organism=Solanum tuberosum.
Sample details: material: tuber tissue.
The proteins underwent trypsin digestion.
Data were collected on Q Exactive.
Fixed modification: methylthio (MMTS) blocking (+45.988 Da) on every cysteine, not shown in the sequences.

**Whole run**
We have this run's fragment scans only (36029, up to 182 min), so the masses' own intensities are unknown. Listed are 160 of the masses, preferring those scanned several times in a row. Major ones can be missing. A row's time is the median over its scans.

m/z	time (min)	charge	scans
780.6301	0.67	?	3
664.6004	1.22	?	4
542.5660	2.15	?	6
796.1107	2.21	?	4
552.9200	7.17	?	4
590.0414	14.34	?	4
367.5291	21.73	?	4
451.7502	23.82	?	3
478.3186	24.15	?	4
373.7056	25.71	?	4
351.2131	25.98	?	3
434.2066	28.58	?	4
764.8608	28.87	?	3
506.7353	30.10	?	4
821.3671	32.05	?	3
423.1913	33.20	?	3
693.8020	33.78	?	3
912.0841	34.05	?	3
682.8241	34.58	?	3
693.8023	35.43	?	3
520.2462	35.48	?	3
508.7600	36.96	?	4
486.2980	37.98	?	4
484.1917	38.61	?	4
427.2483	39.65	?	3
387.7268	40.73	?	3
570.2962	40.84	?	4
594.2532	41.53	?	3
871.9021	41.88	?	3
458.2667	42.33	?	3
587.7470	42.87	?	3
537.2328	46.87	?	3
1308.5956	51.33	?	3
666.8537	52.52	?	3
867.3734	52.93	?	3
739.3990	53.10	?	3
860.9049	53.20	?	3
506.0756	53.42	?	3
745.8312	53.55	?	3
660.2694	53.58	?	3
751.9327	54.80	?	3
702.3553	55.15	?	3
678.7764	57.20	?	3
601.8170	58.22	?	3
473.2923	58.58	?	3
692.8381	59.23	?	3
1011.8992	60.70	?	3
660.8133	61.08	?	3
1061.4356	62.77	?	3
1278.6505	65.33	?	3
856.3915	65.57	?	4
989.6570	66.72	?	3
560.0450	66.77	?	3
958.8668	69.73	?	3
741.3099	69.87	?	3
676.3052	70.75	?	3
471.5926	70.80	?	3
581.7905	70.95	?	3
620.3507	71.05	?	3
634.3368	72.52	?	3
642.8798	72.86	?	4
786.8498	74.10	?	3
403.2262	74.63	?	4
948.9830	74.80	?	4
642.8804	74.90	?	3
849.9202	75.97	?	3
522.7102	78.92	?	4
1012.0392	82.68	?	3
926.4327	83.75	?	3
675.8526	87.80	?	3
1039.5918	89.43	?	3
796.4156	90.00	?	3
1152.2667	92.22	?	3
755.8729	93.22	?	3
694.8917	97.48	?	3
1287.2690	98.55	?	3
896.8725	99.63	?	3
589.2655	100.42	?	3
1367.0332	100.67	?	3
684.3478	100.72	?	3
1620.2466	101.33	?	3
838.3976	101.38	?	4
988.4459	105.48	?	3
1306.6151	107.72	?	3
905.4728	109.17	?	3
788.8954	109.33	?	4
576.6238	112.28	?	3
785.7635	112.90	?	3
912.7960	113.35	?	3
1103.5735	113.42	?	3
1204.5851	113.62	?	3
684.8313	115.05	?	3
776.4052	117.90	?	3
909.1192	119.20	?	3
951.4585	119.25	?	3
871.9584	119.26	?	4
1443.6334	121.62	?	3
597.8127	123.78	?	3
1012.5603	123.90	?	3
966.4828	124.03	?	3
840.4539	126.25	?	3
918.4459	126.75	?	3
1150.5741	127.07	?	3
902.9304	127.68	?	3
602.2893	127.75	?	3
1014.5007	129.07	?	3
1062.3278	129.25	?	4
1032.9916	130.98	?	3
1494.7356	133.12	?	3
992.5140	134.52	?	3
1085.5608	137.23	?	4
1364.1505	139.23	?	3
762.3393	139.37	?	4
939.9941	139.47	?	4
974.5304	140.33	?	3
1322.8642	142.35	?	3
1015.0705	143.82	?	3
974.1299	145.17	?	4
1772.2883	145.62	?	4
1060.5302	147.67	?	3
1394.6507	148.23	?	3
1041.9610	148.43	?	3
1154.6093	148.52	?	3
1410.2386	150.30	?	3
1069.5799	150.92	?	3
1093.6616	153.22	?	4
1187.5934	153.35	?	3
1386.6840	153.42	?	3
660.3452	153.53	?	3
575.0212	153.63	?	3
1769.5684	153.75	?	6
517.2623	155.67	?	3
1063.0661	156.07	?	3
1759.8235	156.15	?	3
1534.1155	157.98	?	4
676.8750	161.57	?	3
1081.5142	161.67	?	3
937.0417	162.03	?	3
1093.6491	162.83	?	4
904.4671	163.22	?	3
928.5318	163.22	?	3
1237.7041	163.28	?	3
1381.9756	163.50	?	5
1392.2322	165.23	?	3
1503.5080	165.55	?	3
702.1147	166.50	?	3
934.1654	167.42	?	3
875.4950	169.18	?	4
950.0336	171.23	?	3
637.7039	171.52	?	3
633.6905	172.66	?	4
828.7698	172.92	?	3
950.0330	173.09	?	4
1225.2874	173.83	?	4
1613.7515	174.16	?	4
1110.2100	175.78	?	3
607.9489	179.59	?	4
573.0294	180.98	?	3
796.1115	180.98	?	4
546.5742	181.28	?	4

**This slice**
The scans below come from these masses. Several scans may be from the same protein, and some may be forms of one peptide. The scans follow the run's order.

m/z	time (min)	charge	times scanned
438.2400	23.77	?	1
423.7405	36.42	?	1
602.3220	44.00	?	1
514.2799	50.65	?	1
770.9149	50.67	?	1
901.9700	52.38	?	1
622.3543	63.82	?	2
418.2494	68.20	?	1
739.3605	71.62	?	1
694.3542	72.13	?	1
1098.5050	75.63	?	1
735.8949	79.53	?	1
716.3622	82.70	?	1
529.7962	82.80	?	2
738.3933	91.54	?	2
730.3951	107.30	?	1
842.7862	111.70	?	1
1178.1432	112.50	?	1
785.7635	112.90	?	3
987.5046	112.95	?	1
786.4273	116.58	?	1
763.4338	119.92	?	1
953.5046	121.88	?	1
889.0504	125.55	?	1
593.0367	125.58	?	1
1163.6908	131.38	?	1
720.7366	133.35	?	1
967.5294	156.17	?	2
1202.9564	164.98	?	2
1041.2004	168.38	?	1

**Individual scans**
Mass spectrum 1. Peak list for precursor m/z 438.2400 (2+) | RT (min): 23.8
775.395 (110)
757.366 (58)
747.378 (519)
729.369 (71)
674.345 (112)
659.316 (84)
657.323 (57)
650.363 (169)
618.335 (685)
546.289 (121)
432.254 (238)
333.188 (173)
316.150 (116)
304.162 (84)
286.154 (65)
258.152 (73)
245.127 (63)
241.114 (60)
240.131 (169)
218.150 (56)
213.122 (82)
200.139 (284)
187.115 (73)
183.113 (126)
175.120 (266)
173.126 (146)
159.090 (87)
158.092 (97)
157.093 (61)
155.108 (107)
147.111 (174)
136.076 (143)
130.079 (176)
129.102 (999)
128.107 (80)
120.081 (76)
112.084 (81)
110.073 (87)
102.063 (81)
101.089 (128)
Sequence: KEWVASR (firm, 99%)
Labelled peaks: 158.09 is y1-NH3, 159.09 is imm W, 175.12 is y1, 240.13 is b2-H2O, 245.13 is y2-NH3, 333.19 is y3, 432.25 is y4, 618.34 is y5, 729.37 is y6-H2O, 747.38 is y6

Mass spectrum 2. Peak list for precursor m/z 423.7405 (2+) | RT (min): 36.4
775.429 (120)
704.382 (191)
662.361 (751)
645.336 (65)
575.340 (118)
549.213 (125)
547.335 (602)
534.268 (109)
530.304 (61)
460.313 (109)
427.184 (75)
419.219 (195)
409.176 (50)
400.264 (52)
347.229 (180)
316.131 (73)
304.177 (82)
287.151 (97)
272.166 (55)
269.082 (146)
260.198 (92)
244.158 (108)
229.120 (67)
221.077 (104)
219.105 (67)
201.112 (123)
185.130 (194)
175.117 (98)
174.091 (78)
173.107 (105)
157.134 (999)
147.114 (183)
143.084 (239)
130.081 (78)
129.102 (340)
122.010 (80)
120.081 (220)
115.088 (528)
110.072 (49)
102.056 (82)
Sequence: AIEWSIK (fair, 80%)
Labelled peaks: 102.06 is imm E, 129.10 is y1-H2O, 147.11 is y1, 157.13 is a2, 185.13 is b2, 260.20 is y2, 347.23 is y3, 645.34 is y5-NH3, 662.36 is y5, 775.43 is y6

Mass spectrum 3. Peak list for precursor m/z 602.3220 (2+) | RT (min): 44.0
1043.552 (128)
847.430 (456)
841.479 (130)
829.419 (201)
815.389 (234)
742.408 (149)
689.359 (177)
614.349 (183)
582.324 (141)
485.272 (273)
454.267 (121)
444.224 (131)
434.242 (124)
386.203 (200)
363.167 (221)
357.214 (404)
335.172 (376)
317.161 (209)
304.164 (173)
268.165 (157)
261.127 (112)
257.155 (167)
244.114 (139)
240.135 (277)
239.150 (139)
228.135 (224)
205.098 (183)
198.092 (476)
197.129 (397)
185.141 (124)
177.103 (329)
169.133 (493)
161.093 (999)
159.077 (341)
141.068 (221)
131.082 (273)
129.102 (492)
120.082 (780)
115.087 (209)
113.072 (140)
Sequence: GTGFVQKEPVAA (firm, 99%)
Labelled peaks: 120.08 is imm F, 131.08 is a2, 141.07 is b2-H2O, 159.08 is b2, 161.09 is y2, 169.13 is internal PV-CO, 177.10 is internal GF-CO, 197.13 is internal PV, 205.10 is internal GF, 228.14 is internal VQ, 268.17 is internal PVA, 304.16 is internal GFV, 335.17 is a4, 357.21 is y4, 363.17 is b4, 386.20 is internal QKE, 444.22 is b5-H2O, 454.27 is internal KEPV, 485.27 is internal VQKE, 614.35 is y6, 742.41 is y7, 829.42 is b8-H2O, 841.48 is y8, 847.43 is b8, 1043.55 is b10

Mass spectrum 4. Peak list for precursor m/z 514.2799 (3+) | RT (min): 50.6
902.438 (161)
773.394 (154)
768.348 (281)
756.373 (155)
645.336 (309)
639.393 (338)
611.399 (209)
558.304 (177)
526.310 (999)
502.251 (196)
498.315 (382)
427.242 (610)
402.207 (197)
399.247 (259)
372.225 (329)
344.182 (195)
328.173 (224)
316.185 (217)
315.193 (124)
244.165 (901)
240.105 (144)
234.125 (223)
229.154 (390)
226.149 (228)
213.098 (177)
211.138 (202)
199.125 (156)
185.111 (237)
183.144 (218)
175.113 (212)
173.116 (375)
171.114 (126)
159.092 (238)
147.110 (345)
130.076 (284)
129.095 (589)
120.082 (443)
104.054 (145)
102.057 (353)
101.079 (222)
Sequence: GRNVVIEQSWGAPK (firm, 99%)
Labelled peaks: 102.06 is imm E, 159.09 is imm W, 244.17 is y2, 328.17 is b3, 372.23 is y4, 399.25 is a4, 427.24 is b4, 498.32 is a5, 526.31 is b5, 558.30 is y5, 611.40 is a6, 639.39 is b6, 645.34 is y6, 756.37 is y7-NH3, 773.39 is y7, 902.44 is y8

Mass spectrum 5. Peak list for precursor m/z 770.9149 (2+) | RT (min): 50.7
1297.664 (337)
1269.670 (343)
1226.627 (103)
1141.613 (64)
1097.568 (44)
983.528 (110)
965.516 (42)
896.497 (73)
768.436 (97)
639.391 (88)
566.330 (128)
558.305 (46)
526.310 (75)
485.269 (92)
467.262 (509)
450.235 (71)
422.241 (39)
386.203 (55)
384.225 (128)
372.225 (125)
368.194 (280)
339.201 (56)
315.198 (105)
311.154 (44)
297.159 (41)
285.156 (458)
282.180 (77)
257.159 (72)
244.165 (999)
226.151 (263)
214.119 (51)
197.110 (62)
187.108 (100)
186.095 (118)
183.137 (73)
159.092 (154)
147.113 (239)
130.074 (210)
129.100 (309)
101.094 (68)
The same neutral mass as scan 4, at another charge and at about the same time. The peaks in common include scan 4's b5, b6, y2, y4 and y5.
Sequence: GRNVVIEQSWGAPK (firm, 99%)
Labelled peaks: 147.11 is y1, 159.09 is imm W, 214.12 is internal NV, 244.17 is y2, 372.23 is y4, 526.31 is b5, 558.31 is y5, 639.39 is b6, 768.44 is b7, 896.50 is b8, 965.52 is b9-H2O, 983.53 is b9, 1097.57 is y10-NH3, 1226.63 is b11, 1269.67 is a12, 1297.66 is b12

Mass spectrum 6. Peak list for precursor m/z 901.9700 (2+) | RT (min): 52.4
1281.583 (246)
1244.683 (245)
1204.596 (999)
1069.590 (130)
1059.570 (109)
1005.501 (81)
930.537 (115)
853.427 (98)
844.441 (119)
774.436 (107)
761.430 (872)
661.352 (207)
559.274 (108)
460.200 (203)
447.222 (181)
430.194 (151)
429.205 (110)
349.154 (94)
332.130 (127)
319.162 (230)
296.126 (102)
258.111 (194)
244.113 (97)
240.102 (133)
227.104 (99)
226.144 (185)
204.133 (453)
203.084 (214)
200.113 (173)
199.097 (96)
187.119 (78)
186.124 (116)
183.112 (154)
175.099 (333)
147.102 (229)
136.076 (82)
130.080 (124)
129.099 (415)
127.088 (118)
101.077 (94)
Sequence: AMEQVGKEGVITIQDGK (firm, 99%)
Labelled peaks: 186.12 is y2-H2O, 203.08 is b2, 204.13 is y2, 319.16 is y3, 332.13 is b3, 429.21 is y4-H2O, 430.19 is y4-NH3, 447.22 is y4, 661.35 is y6, 774.44 is y7, 930.54 is y9, 1059.57 is y10, 1244.68 is y12

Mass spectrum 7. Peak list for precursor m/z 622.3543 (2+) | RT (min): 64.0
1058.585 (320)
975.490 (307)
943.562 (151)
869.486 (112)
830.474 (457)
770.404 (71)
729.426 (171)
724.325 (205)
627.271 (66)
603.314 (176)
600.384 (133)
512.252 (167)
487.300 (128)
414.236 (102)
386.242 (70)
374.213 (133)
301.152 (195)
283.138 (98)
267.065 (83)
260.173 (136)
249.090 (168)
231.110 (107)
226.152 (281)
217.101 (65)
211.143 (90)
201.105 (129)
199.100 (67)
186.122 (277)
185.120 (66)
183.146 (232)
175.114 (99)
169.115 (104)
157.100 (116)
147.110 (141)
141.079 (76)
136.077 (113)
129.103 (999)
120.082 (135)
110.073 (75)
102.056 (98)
Sequence: GKDITELIAAGR (firm, 99%)
Labelled peaks: 102.06 is imm E, 186.12 is b2, 283.14 is b3-H2O, 301.15 is b3, 374.21 is y4, 386.24 is a4, 414.24 is b4, 487.30 is y5, 600.38 is y6, 729.43 is y7, 830.47 is y8, 943.56 is y9, 1058.59 is y10

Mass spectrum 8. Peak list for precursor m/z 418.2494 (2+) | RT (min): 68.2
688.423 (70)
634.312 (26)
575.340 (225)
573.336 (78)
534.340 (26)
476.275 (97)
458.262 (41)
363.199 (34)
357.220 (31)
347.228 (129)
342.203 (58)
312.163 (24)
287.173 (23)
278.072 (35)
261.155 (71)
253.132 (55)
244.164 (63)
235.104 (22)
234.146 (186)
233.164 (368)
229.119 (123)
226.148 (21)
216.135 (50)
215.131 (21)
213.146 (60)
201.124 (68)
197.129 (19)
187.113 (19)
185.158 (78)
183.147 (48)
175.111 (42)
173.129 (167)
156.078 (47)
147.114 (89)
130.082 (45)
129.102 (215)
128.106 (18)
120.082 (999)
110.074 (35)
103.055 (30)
Sequence: FLVELSK (firm, 99%)
Labelled peaks: 120.08 is imm F, 129.10 is y1-H2O, 147.11 is y1, 173.13 is internal LS-CO, 201.12 is internal LS, 216.14 is y2-H2O, 229.12 is internal VE, 233.16 is a2, 234.15 is y2, 261.16 is b2, 342.20 is internal LVE, 347.23 is y3, 458.26 is y4-H2O, 476.28 is y4, 575.34 is y5, 688.42 is y6

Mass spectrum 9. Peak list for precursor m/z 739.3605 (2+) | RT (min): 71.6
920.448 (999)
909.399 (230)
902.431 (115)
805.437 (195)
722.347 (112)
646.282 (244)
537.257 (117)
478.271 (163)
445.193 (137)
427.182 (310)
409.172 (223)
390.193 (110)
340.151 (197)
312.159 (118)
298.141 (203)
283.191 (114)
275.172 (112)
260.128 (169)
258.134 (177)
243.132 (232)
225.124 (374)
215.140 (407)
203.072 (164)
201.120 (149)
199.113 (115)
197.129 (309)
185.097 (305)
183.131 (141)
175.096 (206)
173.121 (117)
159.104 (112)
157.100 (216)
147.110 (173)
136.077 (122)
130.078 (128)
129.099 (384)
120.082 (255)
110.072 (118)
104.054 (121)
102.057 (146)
Sequence: ELDSLPTANFDQK (firm, 99%)
Labelled peaks: 102.06 is a1, 120.08 is imm F, 147.11 is y1, 215.14 is a2, 225.12 is b2-H2O, 243.13 is b2, 275.17 is y2, 340.15 is b3-H2O, 390.19 is y3, 427.18 is b4-H2O, 445.19 is b4, 537.26 is y4, 646.28 is internal PTANFD, 722.35 is y6, 902.43 is y8-H2O, 920.45 is y8

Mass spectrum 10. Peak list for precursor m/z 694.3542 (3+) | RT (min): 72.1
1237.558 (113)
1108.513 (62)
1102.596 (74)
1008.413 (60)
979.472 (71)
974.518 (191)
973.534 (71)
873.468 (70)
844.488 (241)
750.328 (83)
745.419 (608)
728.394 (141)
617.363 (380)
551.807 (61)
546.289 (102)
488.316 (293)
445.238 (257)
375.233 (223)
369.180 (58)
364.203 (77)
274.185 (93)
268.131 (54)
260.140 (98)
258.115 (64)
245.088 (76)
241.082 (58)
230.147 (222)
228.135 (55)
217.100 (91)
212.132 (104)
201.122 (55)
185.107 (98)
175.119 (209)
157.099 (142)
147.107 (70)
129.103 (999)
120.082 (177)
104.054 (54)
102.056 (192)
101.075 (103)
Sequence: TKPSTTFTDEEVQELTVR (firm, 99%)
Labelled peaks: 102.06 is imm E, 120.08 is imm F, 175.12 is y1, 201.12 is internal TV, 228.14 is internal VQ, 230.15 is b2, 274.19 is y2, 364.20 is y6-H2O^2, 375.23 is y3, 488.32 is y4, 617.36 is y5, 728.39 is y6-NH3, 745.42 is y6, 844.49 is y7, 973.53 is y8, 979.47 is b9, 1108.51 is b10, 1237.56 is b11

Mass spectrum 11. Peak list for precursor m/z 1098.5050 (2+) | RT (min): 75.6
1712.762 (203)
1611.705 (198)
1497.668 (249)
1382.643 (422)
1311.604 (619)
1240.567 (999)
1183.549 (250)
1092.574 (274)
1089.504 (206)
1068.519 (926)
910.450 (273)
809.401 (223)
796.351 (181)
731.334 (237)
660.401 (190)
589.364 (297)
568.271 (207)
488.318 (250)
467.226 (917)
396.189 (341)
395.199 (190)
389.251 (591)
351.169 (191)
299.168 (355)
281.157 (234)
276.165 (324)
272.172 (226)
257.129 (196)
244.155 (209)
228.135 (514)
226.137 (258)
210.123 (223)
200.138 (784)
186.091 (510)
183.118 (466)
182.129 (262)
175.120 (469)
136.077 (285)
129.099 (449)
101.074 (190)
Sequence: QVANATNDAAGDGTTCATVLTR (firm, 99%)
Labelled peaks: 175.12 is y1, 200.14 is a2, 210.12 is b2-H2O, 228.14 is b2, 276.17 is y2, 281.16 is b3-H2O, 299.17 is b3, 389.25 is y3, 396.19 is b4-NH3, 467.23 is b5-NH3, 488.32 is y4, 568.27 is b6-NH3, 589.36 is y5, 660.40 is y6, 796.35 is b8-H2O, 809.40 is y7, 910.45 is y8, 1068.52 is y10, 1089.50 is parent-H2O^2, 1183.55 is y11, 1240.57 is y12, 1311.60 is y13, 1382.64 is y14, 1497.67 is y15, 1611.71 is y16, 1712.76 is y17

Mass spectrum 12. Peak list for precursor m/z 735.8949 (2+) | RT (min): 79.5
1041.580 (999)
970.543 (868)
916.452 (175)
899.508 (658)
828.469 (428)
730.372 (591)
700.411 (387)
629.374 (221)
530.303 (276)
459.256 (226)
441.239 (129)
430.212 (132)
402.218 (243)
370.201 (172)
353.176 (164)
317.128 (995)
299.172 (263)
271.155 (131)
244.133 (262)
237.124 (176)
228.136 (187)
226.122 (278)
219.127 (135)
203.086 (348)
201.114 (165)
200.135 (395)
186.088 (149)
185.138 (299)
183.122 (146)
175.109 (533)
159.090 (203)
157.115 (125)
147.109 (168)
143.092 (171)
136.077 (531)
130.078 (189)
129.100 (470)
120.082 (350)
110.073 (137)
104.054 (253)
Sequence: MANIAAAQAVANAVR (firm, 99%)
Labelled peaks: 104.05 is imm M, 186.09 is internal AN, 203.09 is b2, 228.14 is internal NI, 299.17 is internal ANI, 317.13 is b3, 402.22 is a4, 430.21 is b4, 530.30 is y5, 629.37 is y6, 700.41 is y7, 828.47 is y8, 899.51 is y9, 970.54 is y10, 1041.58 is y11

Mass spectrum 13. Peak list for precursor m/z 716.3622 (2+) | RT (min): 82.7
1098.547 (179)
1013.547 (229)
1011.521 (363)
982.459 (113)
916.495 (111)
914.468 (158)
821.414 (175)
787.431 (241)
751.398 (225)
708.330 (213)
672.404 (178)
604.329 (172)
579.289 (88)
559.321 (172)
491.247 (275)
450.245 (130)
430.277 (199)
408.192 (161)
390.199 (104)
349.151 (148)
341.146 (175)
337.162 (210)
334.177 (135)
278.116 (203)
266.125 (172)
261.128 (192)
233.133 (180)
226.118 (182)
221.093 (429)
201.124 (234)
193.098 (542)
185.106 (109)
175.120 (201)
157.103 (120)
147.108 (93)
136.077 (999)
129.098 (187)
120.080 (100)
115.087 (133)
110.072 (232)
Sequence: GYISPYFITNEK (firm, 99%)
Labelled peaks: 120.08 is imm F, 136.08 is imm Y, 193.10 is a2, 201.12 is internal IS, 221.09 is b2, 334.18 is b3, 390.20 is y3, 408.19 is internal PYF, 491.25 is y4, 604.33 is y5, 751.40 is y6, 914.47 is y7, 1011.52 is y8, 1098.55 is y9

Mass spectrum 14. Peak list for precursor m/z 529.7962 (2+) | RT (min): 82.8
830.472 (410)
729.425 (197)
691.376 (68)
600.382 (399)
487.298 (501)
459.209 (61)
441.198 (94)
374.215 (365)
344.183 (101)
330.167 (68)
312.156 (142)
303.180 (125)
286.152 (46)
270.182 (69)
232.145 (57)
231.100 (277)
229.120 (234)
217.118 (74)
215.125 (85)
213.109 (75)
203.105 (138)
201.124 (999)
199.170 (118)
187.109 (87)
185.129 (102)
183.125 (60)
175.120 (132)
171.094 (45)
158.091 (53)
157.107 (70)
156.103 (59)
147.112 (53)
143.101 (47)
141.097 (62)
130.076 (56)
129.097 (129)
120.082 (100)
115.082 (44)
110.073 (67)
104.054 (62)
Relative to scan 7, this peptide measures about 185.12 Da lighter. Recurring here: scan 7's y4, y5, y6, y7 and y8. Shifted by that mass: scan 7's b4 to 229.12 (b2 here).
Sequence: DITELIAAGR (firm, 99%)
Labelled peaks: 157.11 is y1-H2O, 158.09 is y1-NH3, 175.12 is y1, 185.13 is internal IA, 201.12 is a2, 229.12 is b2, 231.10 is internal TE, 232.15 is y2, 286.15 is y3-NH3, 303.18 is y3, 312.16 is b3-H2O, 330.17 is b3, 344.18 is internal ITE, 374.22 is y4, 441.20 is b4-H2O, 459.21 is b4, 487.30 is y5, 600.38 is y6, 729.43 is y7, 830.47 is y8

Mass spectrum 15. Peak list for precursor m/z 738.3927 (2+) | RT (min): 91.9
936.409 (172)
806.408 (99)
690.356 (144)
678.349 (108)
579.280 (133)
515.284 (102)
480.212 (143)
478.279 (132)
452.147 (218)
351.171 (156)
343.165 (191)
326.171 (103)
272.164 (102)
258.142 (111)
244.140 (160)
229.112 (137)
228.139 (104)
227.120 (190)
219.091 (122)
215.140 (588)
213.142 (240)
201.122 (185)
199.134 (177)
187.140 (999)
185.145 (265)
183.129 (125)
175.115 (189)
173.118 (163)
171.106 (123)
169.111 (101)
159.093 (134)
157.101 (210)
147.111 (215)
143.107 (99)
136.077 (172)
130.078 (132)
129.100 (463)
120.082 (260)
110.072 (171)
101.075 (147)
Sequence: TLLNDLQVVEGM[+15.9949]K (firm, 99%)
Labelled peaks: 147.11 is y1, 215.14 is b2, 351.17 is y3, 480.21 is y4, 515.28 is y5-CH4SO, 579.28 is y5, 678.35 is y6, 806.41 is y7

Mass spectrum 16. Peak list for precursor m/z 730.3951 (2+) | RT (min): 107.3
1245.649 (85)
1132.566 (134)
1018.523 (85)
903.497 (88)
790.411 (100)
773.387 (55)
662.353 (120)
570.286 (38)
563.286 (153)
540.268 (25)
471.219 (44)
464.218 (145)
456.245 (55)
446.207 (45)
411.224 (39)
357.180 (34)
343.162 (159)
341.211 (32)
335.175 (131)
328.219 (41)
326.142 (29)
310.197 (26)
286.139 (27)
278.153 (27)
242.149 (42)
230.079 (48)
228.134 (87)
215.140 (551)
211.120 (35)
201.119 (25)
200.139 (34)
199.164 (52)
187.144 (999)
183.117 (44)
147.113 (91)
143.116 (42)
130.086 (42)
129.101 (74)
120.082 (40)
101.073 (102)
Relative to scan 15, the neutral mass is about 16.00 Da lighter. The peaks in common include scan 15's b2 and y1. Shifted by that mass: that scan's y3 to 335.18, y4 to 464.22, y5 to 563.29, y6 to 662.35, y7 to 790.41.
Sequence: TLLNDLQVVEGMK (firm, 99%)
Labelled peaks: 129.10 is y1-H2O, 130.09 is y1-NH3, 147.11 is y1, 187.14 is a2, 200.14 is internal LN-CO, 215.14 is b2, 228.13 is internal LN, 230.08 is internal ND, 242.15 is internal LQ, 278.15 is y2, 286.14 is internal VEG, 328.22 is b3, 335.18 is y3, 343.16 is internal LND, 357.18 is internal DLQ, 446.21 is y4-H2O, 456.25 is internal LLND, 464.22 is y4, 471.22 is internal NDLQ, 540.27 is b5-NH3, 563.29 is y5, 662.35 is y6, 773.39 is y7-NH3, 790.41 is y7, 903.50 is y8, 1018.52 is y9, 1132.57 is y10, 1245.65 is y11

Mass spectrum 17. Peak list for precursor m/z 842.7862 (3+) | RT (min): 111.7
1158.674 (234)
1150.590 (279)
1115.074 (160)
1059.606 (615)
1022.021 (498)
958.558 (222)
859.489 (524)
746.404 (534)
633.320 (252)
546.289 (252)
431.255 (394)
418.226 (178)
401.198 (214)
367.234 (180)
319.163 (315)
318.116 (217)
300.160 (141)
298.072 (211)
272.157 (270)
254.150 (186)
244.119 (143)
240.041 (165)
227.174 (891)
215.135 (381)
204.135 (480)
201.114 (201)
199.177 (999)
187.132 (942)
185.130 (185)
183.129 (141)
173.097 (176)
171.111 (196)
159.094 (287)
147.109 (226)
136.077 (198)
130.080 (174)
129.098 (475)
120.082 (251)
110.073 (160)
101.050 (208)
Sequence: ILASVGAEADDDRIQLLLSQVDGK (good, 90%)
Labelled peaks: 185.13 is internal LA, 204.14 is y2, 227.17 is b2, 319.16 is y3, 367.23 is b4-H2O, 418.23 is y4, 546.29 is y5, 633.32 is y6, 746.40 is y7, 859.49 is y8, 1022.02 is y19^2, 1115.07 is y21^2, 1150.59 is y22^2

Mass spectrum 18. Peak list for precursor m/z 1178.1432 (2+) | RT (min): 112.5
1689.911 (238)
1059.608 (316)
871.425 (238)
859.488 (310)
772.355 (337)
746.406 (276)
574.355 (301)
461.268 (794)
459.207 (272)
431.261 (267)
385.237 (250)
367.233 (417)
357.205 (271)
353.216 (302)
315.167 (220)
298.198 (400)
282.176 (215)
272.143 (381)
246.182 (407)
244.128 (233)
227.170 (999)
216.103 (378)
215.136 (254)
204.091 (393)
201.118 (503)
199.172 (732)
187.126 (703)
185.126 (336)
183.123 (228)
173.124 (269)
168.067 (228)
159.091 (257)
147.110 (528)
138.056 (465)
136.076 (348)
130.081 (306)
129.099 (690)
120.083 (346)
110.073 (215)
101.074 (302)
Sequence: ILASVGAEADDDRIELLLSQVK (tentative, 60%)
Labelled peaks: 147.11 is y1, 246.18 is y2, 367.23 is b4-H2O, 461.27 is y4, 574.36 is y5

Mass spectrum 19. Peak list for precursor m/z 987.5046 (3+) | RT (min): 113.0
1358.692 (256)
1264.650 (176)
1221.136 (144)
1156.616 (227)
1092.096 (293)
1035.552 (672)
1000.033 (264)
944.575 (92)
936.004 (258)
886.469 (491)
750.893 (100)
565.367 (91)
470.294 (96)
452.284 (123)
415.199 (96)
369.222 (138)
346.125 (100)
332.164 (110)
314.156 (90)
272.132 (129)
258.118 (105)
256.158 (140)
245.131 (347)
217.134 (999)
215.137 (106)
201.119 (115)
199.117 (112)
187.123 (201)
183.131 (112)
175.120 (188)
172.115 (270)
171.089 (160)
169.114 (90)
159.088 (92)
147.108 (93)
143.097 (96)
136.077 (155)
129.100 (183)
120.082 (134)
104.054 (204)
Sequence: MISTSEEIAQVGTISANGEREIGDLIAR (tentative, 50%) or MISTSEEIAQVGTISANGDREIGEIIAR (tentative, 40%)
The evidence is split between these peptides.
Labelled peaks for the leading candidate: 104.05 is imm M, 175.12 is y1, 215.14 is internal TI, 217.13 is a2, 245.13 is b2, 314.16 is b3-H2O, 332.16 is b3, 346.13 is internal SEE, 415.20 is b4-H2O, 750.89 is y14^2, 886.47 is y17^2, 936.00 is y18^2, 1000.03 is y19^2, 1035.55 is y20^2, 1092.10 is y21^2, 1156.62 is y22^2, 1221.14 is y23^2, 1264.65 is y24^2, 1358.69 is y26^2

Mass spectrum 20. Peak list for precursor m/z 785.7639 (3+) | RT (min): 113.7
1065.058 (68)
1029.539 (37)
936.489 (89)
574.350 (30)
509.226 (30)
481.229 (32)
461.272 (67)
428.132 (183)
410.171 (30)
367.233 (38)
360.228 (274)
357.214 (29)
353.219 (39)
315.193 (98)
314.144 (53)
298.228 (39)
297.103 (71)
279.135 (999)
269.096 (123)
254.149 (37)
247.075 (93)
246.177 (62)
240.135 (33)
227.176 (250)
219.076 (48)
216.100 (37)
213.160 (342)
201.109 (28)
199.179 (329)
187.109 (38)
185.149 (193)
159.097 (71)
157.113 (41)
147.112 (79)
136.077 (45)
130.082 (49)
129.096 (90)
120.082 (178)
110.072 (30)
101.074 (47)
Sequence: ILASVGAEADDDRIELLLSQVK (good, 90%)
Labelled peaks: 147.11 is y1, 199.18 is a2, 227.18 is b2, 246.18 is y2, 357.21 is y3-NH3, 367.23 is b4-H2O, 461.27 is y4, 574.35 is y5, 936.49 is y17^2, 1029.54 is y19^2, 1065.06 is y20^2

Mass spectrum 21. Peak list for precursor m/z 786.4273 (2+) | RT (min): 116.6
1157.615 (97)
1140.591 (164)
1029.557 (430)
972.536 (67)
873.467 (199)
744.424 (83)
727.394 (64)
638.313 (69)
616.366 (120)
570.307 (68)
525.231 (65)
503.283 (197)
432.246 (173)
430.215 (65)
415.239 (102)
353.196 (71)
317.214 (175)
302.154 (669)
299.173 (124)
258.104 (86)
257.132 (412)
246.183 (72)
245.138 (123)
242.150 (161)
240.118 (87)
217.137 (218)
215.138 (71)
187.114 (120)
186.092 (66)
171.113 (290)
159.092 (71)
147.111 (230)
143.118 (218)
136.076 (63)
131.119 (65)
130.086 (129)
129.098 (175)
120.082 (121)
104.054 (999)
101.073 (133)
Sequence: GLMLQGVEQLADAVK (firm, 99%)
Labelled peaks: 104.05 is imm M, 130.09 is y1-NH3, 143.12 is a2, 147.11 is y1, 171.11 is b2, 242.15 is internal LQ, 246.18 is y2, 299.17 is internal LQG, 302.15 is b3, 317.21 is y3, 415.24 is b4, 430.22 is internal MLQG, 432.25 is y4, 503.28 is y5, 570.31 is y11-H2O^2, 616.37 is y6, 727.39 is y7-NH3, 744.42 is y7, 873.47 is y8, 972.54 is y9, 1029.56 is y10, 1157.62 is y11

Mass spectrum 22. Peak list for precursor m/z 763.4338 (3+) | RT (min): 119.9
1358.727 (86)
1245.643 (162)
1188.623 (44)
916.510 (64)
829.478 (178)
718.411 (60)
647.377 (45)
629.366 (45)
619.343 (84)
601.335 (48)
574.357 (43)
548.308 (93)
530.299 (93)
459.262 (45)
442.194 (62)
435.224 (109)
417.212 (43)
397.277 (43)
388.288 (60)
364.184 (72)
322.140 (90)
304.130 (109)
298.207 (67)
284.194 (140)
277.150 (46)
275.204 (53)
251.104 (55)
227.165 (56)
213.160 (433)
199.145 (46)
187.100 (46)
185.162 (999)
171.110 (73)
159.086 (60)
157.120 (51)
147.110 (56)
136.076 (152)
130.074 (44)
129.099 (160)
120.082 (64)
Sequence: VIASYLLAVLGGNTSPSAADLKK (firm, 99%)
Labelled peaks: 136.08 is imm Y, 147.11 is y1, 185.16 is a2, 213.16 is b2, 251.10 is internal SY, 275.20 is y2, 284.19 is b3, 304.13 is internal ASY-H2O, 322.14 is internal ASY, 364.18 is internal SYL, 388.29 is y3, 435.22 is internal IASY, 442.19 is internal PSAAD, 574.36 is y5, 629.37 is b6-H2O, 647.38 is b6, 829.48 is y8, 916.51 is y9, 1188.62 is y12, 1245.64 is y13, 1358.73 is y14

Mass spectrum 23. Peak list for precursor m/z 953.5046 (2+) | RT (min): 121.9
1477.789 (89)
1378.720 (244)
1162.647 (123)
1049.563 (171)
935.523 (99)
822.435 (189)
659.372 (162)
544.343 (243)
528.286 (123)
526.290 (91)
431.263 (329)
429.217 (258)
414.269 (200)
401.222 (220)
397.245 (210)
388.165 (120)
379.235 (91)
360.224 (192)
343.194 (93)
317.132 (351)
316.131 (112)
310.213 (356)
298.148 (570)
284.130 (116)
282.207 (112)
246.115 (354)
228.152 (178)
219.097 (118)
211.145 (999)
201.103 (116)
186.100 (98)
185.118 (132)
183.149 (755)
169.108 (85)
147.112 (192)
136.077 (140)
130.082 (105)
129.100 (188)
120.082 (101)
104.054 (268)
Sequence: MSPLVSELNLYDIANVK (firm, 99%)
Labelled peaks: 104.05 is imm M, 136.08 is imm Y, 147.11 is y1, 310.21 is internal PLV, 316.13 is b3, 343.19 is y3-NH3, 360.22 is y3, 397.25 is internal SPLV, 401.22 is a4, 429.22 is b4, 431.26 is y4, 526.29 is internal PLVSE, 528.29 is b5, 544.34 is y5, 659.37 is y6, 822.44 is y7, 935.52 is y8, 1049.56 is y9, 1162.65 is y10, 1378.72 is y12, 1477.79 is y13

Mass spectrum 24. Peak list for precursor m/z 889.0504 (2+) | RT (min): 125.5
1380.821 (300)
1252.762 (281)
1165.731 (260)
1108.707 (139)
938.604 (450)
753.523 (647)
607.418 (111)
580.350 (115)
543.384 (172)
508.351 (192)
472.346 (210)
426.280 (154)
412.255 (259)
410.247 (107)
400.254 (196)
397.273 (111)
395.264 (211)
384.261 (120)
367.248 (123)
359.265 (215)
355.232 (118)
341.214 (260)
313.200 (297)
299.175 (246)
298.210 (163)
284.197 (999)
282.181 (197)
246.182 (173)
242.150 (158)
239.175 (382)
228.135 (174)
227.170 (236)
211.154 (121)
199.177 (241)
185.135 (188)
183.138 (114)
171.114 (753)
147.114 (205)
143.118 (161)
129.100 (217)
Sequence: VAILGASGGIGQPLALLVK (firm, 99%)
Labelled peaks: 143.12 is a2, 147.11 is y1, 171.11 is b2, 228.14 is internal GGI, 242.15 is internal LGA, 246.18 is y2, 282.18 is internal PLA, 284.20 is b3, 298.21 is internal AIL, 355.23 is internal AILG, 359.27 is y3, 395.26 is internal PLAL, 472.35 is y4, 508.35 is internal PLALL, 543.38 is y5, 607.42 is internal PLALLV, 753.52 is y7, 938.60 is y9, 1108.71 is y11, 1165.73 is y12, 1252.76 is y13, 1380.82 is y15

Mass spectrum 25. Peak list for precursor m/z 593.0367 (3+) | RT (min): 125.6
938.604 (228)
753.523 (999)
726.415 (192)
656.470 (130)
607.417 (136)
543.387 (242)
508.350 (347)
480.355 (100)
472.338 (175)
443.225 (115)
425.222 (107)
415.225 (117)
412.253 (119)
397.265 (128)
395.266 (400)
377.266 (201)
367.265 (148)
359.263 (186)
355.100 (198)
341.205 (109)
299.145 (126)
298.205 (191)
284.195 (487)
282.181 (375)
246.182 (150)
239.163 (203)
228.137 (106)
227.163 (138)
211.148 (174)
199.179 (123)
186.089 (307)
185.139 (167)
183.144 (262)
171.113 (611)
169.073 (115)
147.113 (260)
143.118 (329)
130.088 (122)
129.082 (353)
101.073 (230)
Same neutral mass as scan 24, at another charge and at about the same time. The peaks in common include that scan's b2, b3, y1, y2, y3, y5, y7 and y9.
Sequence: VAILGASGGIGQPLALLVK (firm, 99%)
Labelled peaks: 101.07 is imm Q, 130.09 is y1-NH3, 143.12 is a2, 147.11 is y1, 171.11 is b2, 186.09 is internal GQ, 246.18 is y2, 282.18 is internal PLA, 284.20 is b3, 359.26 is y3, 377.27 is y7^2, 395.27 is internal PLAL, 508.35 is internal PLALL, 543.39 is y5, 607.42 is internal PLALLV, 656.47 is y6, 726.42 is b9, 753.52 is y7, 938.60 is y9

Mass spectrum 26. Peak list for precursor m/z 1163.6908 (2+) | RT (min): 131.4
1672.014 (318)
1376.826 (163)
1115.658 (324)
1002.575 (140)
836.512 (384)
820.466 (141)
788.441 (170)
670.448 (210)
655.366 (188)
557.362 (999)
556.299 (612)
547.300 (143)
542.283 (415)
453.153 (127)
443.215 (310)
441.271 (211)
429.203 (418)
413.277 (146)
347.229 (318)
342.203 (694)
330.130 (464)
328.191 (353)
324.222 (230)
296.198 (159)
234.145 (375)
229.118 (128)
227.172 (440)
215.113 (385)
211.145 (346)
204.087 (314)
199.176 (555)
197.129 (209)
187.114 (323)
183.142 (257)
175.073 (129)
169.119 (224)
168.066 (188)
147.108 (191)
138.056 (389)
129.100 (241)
Sequence: LIDVDVPVVGGHAGITILPLLSK (good, 90%)
Labelled peaks: 227.17 is b2, 234.15 is y2, 296.20 is internal VPV, 330.13 is internal DVD, 342.20 is b3, 347.23 is y3, 413.28 is a4, 441.27 is b4, 443.22 is internal IDVD, 547.30 is internal PVVGGH, 556.30 is b5, 557.36 is y5, 655.37 is b6, 670.45 is y6, 836.51 is y17^2, 1376.83 is y14, 1672.01 is y17

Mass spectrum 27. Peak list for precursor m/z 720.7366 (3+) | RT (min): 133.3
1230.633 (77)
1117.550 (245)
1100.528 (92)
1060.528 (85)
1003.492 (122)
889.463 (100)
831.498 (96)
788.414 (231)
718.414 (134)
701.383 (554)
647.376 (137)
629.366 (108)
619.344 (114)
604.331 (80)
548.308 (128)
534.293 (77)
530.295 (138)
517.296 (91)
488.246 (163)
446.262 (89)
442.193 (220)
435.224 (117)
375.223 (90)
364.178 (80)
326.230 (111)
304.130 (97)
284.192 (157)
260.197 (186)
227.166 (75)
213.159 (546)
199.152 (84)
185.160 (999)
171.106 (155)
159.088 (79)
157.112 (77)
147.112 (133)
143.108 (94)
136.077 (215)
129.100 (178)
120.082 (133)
Against scan 22, this peptide measures about 128.09 Da lighter. Shared peaks include scan 22's b2, b6 and y1. Moved by the same mass: that scan's y3 to 260.20 (y2 here), y5 to 446.26 (y4 here), y8 to 701.38 (y7 here), y9 to 788.41 (y8 here), y12 to 1060.53 (y11 here).
Sequence: VIASYLLAVLGGNTSPSAADLK (firm, 99%)
Labelled peaks: 136.08 is imm Y, 147.11 is y1, 213.16 is b2, 260.20 is y2, 375.22 is y3, 435.22 is internal IASY, 442.19 is internal PSAAD, 446.26 is y4, 517.30 is y5, 534.29 is b5, 604.33 is y6, 629.37 is b6-H2O, 647.38 is b6, 701.38 is y7, 788.41 is y8, 831.50 is b8, 889.46 is y9, 1060.53 is y11, 1100.53 is y12-NH3, 1117.55 is y12, 1230.63 is y13

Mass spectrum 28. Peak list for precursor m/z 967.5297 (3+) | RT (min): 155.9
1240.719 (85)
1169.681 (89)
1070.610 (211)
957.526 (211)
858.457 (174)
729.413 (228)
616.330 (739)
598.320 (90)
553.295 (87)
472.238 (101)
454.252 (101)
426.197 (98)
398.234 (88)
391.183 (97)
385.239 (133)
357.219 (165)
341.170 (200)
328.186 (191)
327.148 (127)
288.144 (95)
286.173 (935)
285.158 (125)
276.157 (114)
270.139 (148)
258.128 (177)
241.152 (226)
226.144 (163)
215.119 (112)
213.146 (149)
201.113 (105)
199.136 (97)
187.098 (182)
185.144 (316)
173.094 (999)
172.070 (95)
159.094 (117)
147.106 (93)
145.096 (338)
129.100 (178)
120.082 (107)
Sequence: TALVDAASVSSLLTTTEAVIVELPKDEK (good, 90%)
Labelled peaks: 145.10 is a2, 173.09 is b2, 276.16 is y2, 286.17 is b3, 328.19 is internal LVD, 385.24 is b4, 391.18 is y3, 553.30 is b6-H2O, 598.32 is y5-H2O, 616.33 is y5, 729.41 is y6, 858.46 is y7, 957.53 is y8, 1070.61 is y9, 1169.68 is y10, 1240.72 is y11

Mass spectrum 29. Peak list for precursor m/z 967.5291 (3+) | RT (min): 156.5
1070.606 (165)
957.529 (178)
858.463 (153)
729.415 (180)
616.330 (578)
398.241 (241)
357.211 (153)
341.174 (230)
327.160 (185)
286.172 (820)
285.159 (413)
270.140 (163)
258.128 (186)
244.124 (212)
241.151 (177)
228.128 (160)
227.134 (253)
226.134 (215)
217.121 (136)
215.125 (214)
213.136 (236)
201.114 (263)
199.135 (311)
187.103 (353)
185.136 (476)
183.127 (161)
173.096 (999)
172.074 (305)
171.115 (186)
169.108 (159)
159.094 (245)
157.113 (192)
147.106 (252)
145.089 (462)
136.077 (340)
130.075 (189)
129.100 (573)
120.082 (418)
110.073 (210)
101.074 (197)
The same precursor as scan 28. Shared peaks include that scan's b3, y5, y6, y7, y8 and y9.
Sequence: TALVDAASVSSLLTTTEAVIVELPKDEK (tentative, 60%)
Labelled peaks: 286.17 is b3, 616.33 is y5, 729.42 is y6, 858.46 is y7, 957.53 is y8, 1070.61 is y9

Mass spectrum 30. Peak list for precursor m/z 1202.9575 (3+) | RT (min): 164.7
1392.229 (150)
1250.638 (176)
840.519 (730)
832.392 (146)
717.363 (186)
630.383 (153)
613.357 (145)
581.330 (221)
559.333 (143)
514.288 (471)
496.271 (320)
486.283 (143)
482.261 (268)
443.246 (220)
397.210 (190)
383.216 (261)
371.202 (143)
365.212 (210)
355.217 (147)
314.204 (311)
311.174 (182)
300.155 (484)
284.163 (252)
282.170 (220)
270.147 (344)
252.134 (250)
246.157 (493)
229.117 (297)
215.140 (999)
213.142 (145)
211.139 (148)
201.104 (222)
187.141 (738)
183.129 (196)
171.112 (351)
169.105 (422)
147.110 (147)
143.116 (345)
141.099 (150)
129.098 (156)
Sequence: TLVEAVADNCPDAFIHIISNPVNSTVPIAAEVLK (tentative, 60%)
Labelled peaks: 147.11 is y1, 187.14 is a2, 215.14 is b2, 300.16 is internal VEA, 311.17 is internal NPV, 314.20 is b3, 443.25 is b4, 482.26 is internal PIAAE, 496.27 is b5-H2O, 514.29 is b5, 581.33 is internal PIAAEV, 613.36 is b6, 630.38 is y6, 840.52 is y8

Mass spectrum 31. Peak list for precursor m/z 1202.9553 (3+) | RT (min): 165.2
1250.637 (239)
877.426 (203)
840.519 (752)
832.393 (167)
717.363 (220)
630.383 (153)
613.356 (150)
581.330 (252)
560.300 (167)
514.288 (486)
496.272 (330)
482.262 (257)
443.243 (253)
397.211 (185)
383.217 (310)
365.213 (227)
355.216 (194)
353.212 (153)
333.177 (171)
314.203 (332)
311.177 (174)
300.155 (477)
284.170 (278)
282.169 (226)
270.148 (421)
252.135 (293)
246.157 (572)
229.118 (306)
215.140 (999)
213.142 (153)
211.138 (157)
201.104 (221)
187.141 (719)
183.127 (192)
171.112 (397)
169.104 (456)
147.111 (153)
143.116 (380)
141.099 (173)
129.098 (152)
Sequence: TLVEAVADNCPDAFIHIISNPVNSTVPIAAEVLK (tentative, 60%)
Labelled peaks: 147.11 is y1, 187.14 is a2, 215.14 is b2, 300.16 is internal VEA, 314.20 is b3, 443.24 is b4, 482.26 is internal PIAAE, 496.27 is b5-H2O, 514.29 is b5, 581.33 is internal PIAAEV, 613.36 is b6, 630.38 is y6, 840.52 is y8

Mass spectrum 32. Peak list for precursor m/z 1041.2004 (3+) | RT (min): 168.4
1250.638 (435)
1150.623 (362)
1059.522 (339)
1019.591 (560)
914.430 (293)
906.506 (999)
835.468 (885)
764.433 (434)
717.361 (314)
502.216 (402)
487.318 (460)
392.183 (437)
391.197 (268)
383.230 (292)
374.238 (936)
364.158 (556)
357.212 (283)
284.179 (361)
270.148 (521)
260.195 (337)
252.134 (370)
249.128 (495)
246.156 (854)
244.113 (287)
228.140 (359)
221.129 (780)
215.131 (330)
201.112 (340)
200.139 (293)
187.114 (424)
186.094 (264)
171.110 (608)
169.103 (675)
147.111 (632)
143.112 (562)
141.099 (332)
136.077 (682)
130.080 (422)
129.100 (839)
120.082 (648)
Sequence: TFDAEFVKVDQSTLFNLM[+15.9949]LAANYLNIK (good, 90%)
Labelled peaks: 120.08 is imm F, 136.08 is imm Y, 147.11 is y1, 221.13 is a2, 249.13 is b2, 260.20 is y2, 357.21 is y3-NH3, 374.24 is y3, 391.20 is internal NYL, 487.32 is y4, 764.43 is y6, 835.47 is y7, 906.51 is y8, 1019.59 is y9

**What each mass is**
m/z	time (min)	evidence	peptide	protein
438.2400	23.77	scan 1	KEWVASR	Hcy-binding domain-containing protein (A0ABQ7TYI1)
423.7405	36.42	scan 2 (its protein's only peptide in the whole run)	AIEWSIK (uncertain)	Protein phosphatase methylesterase 1 (A0ABQ7WAN1), if the peptide is right (rests on one peptide)
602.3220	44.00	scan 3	GTGFVQKEPVAA	malate dehydrogenase (M1BPZ5)
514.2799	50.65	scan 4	GRNVVIEQSWGAPK	Chaperonin-60kD, ch60 (A0ABQ7UXB3)
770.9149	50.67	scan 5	GRNVVIEQSWGAPK	Chaperonin-60kD, ch60 (A0ABQ7UXB3)
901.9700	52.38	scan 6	AMEQVGKEGVITIQDGK	Chaperonin-60kD, ch60 (A0ABQ7UXB3)
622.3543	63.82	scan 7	GKDITELIAAGR	Uncharacterized protein (A0ABQ7W8B5)
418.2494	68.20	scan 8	FLVELSK	T-complex protein 1 subunit delta (A0ABQ7VG21)
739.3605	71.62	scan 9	ELDSLPTANFDQK	a variant or close relative of Chaperonin-60kD, ch60 (A0ABQ7UXB3)
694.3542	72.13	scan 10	TKPSTTFTDEEVQELTVR	malate dehydrogenase (M1BPZ5)
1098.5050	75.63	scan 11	QVANATNDAAGDGTTCATVLTR	Chaperonin-60kD, ch60 (A0ABQ7UXB3)
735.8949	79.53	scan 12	MANIAAAQAVANAVR	T-complex protein 1 subunit delta (A0ABQ7VG21)
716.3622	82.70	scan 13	GYISPYFITNEK	Chaperonin-60kD, ch60 (A0ABQ7UXB3)
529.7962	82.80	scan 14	DITELIAAGR	Uncharacterized protein (A0ABQ7W8B5)
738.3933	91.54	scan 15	TLLNDLQVVEGM[+15.9949]K	Chaperonin-60kD, ch60 (A0ABQ7UXB3)
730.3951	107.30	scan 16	TLLNDLQVVEGMK	Chaperonin-60kD, ch60 (A0ABQ7UXB3)
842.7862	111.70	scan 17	ILASVGAEADDDRIQLLLSQVDGK	a variant or close relative of Uncharacterized protein (A0ABQ7W8B5)
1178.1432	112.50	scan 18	ILASVGAEADDDRIELLLSQVK (uncertain)	Uncharacterized protein (A0ABQ7W8B5), if the peptide is right
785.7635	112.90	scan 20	ILASVGAEADDDRIELLLSQVK	Uncharacterized protein (A0ABQ7W8B5)
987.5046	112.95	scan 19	MISTSEEIAQVGTISANGEREIGDLIAR (only a guess)	-
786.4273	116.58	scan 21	GLMLQGVEQLADAVK	Chaperonin-60kD, ch60 (A0ABQ7UXB3)
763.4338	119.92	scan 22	VIASYLLAVLGGNTSPSAADLKK	Uncharacterized protein (A0ABQ7W8B5)
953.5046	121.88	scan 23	MSPLVSELNLYDIANVK	malate dehydrogenase (M1BPZ5)
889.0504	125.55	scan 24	VAILGASGGIGQPLALLVK	malate dehydrogenase (M1BPZ5)
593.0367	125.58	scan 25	VAILGASGGIGQPLALLVK	malate dehydrogenase (M1BPZ5)
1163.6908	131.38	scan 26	LIDVDVPVVGGHAGITILPLLSK	malate dehydrogenase (M1BPZ5)
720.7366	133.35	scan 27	VIASYLLAVLGGNTSPSAADLK	Uncharacterized protein (A0ABQ7W8B5)
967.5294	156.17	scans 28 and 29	TALVDAASVSSLLTTTEAVIVELPKDEK	Chaperonin-60kD, ch60 (A0ABQ7UXB3)
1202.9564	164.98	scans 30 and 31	TLVEAVADNCPDAFIHIISNPVNSTVPIAAEVLK (uncertain)	malate dehydrogenase (M1BPZ5), if the peptide is right
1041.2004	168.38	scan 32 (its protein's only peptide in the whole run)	TFDAEFVKVDQSTLFNLM[+15.9949]LAANYLNIK	SKP1-like protein (M1CJE4) (rests on one peptide)

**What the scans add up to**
- Scans 3, 10, 23, 24, 25 and 26: 5 peptides of malate dehydrogenase (LOC102598930, M1BPZ5). These scans cover residues 96-131, 258-298 and 401-412 of its 412 residues. Scans 30 and 31 may belong here too.
- Scans 4, 5, 6, 9, 11, 13, 15, 16, 21 and 28: 8 peptides of Chaperonin-60kD, ch60 (KY290_026735, A0ABQ7UXB3) or of its close relatives. Scan 29 may belong here too.
- Scans 7, 14, 17, 20, 22 and 27: 6 peptides of Uncharacterized protein (KY290_008417, A0ABQ7W8B5) or of its close relatives. Scan 18 may belong here too.
- Scans 8 and 12: 2 peptides of T-complex protein 1 subunit delta (KY290_019081, A0ABQ7VG21). These scans cover residues 33-47 and 88-94 of its 539 residues.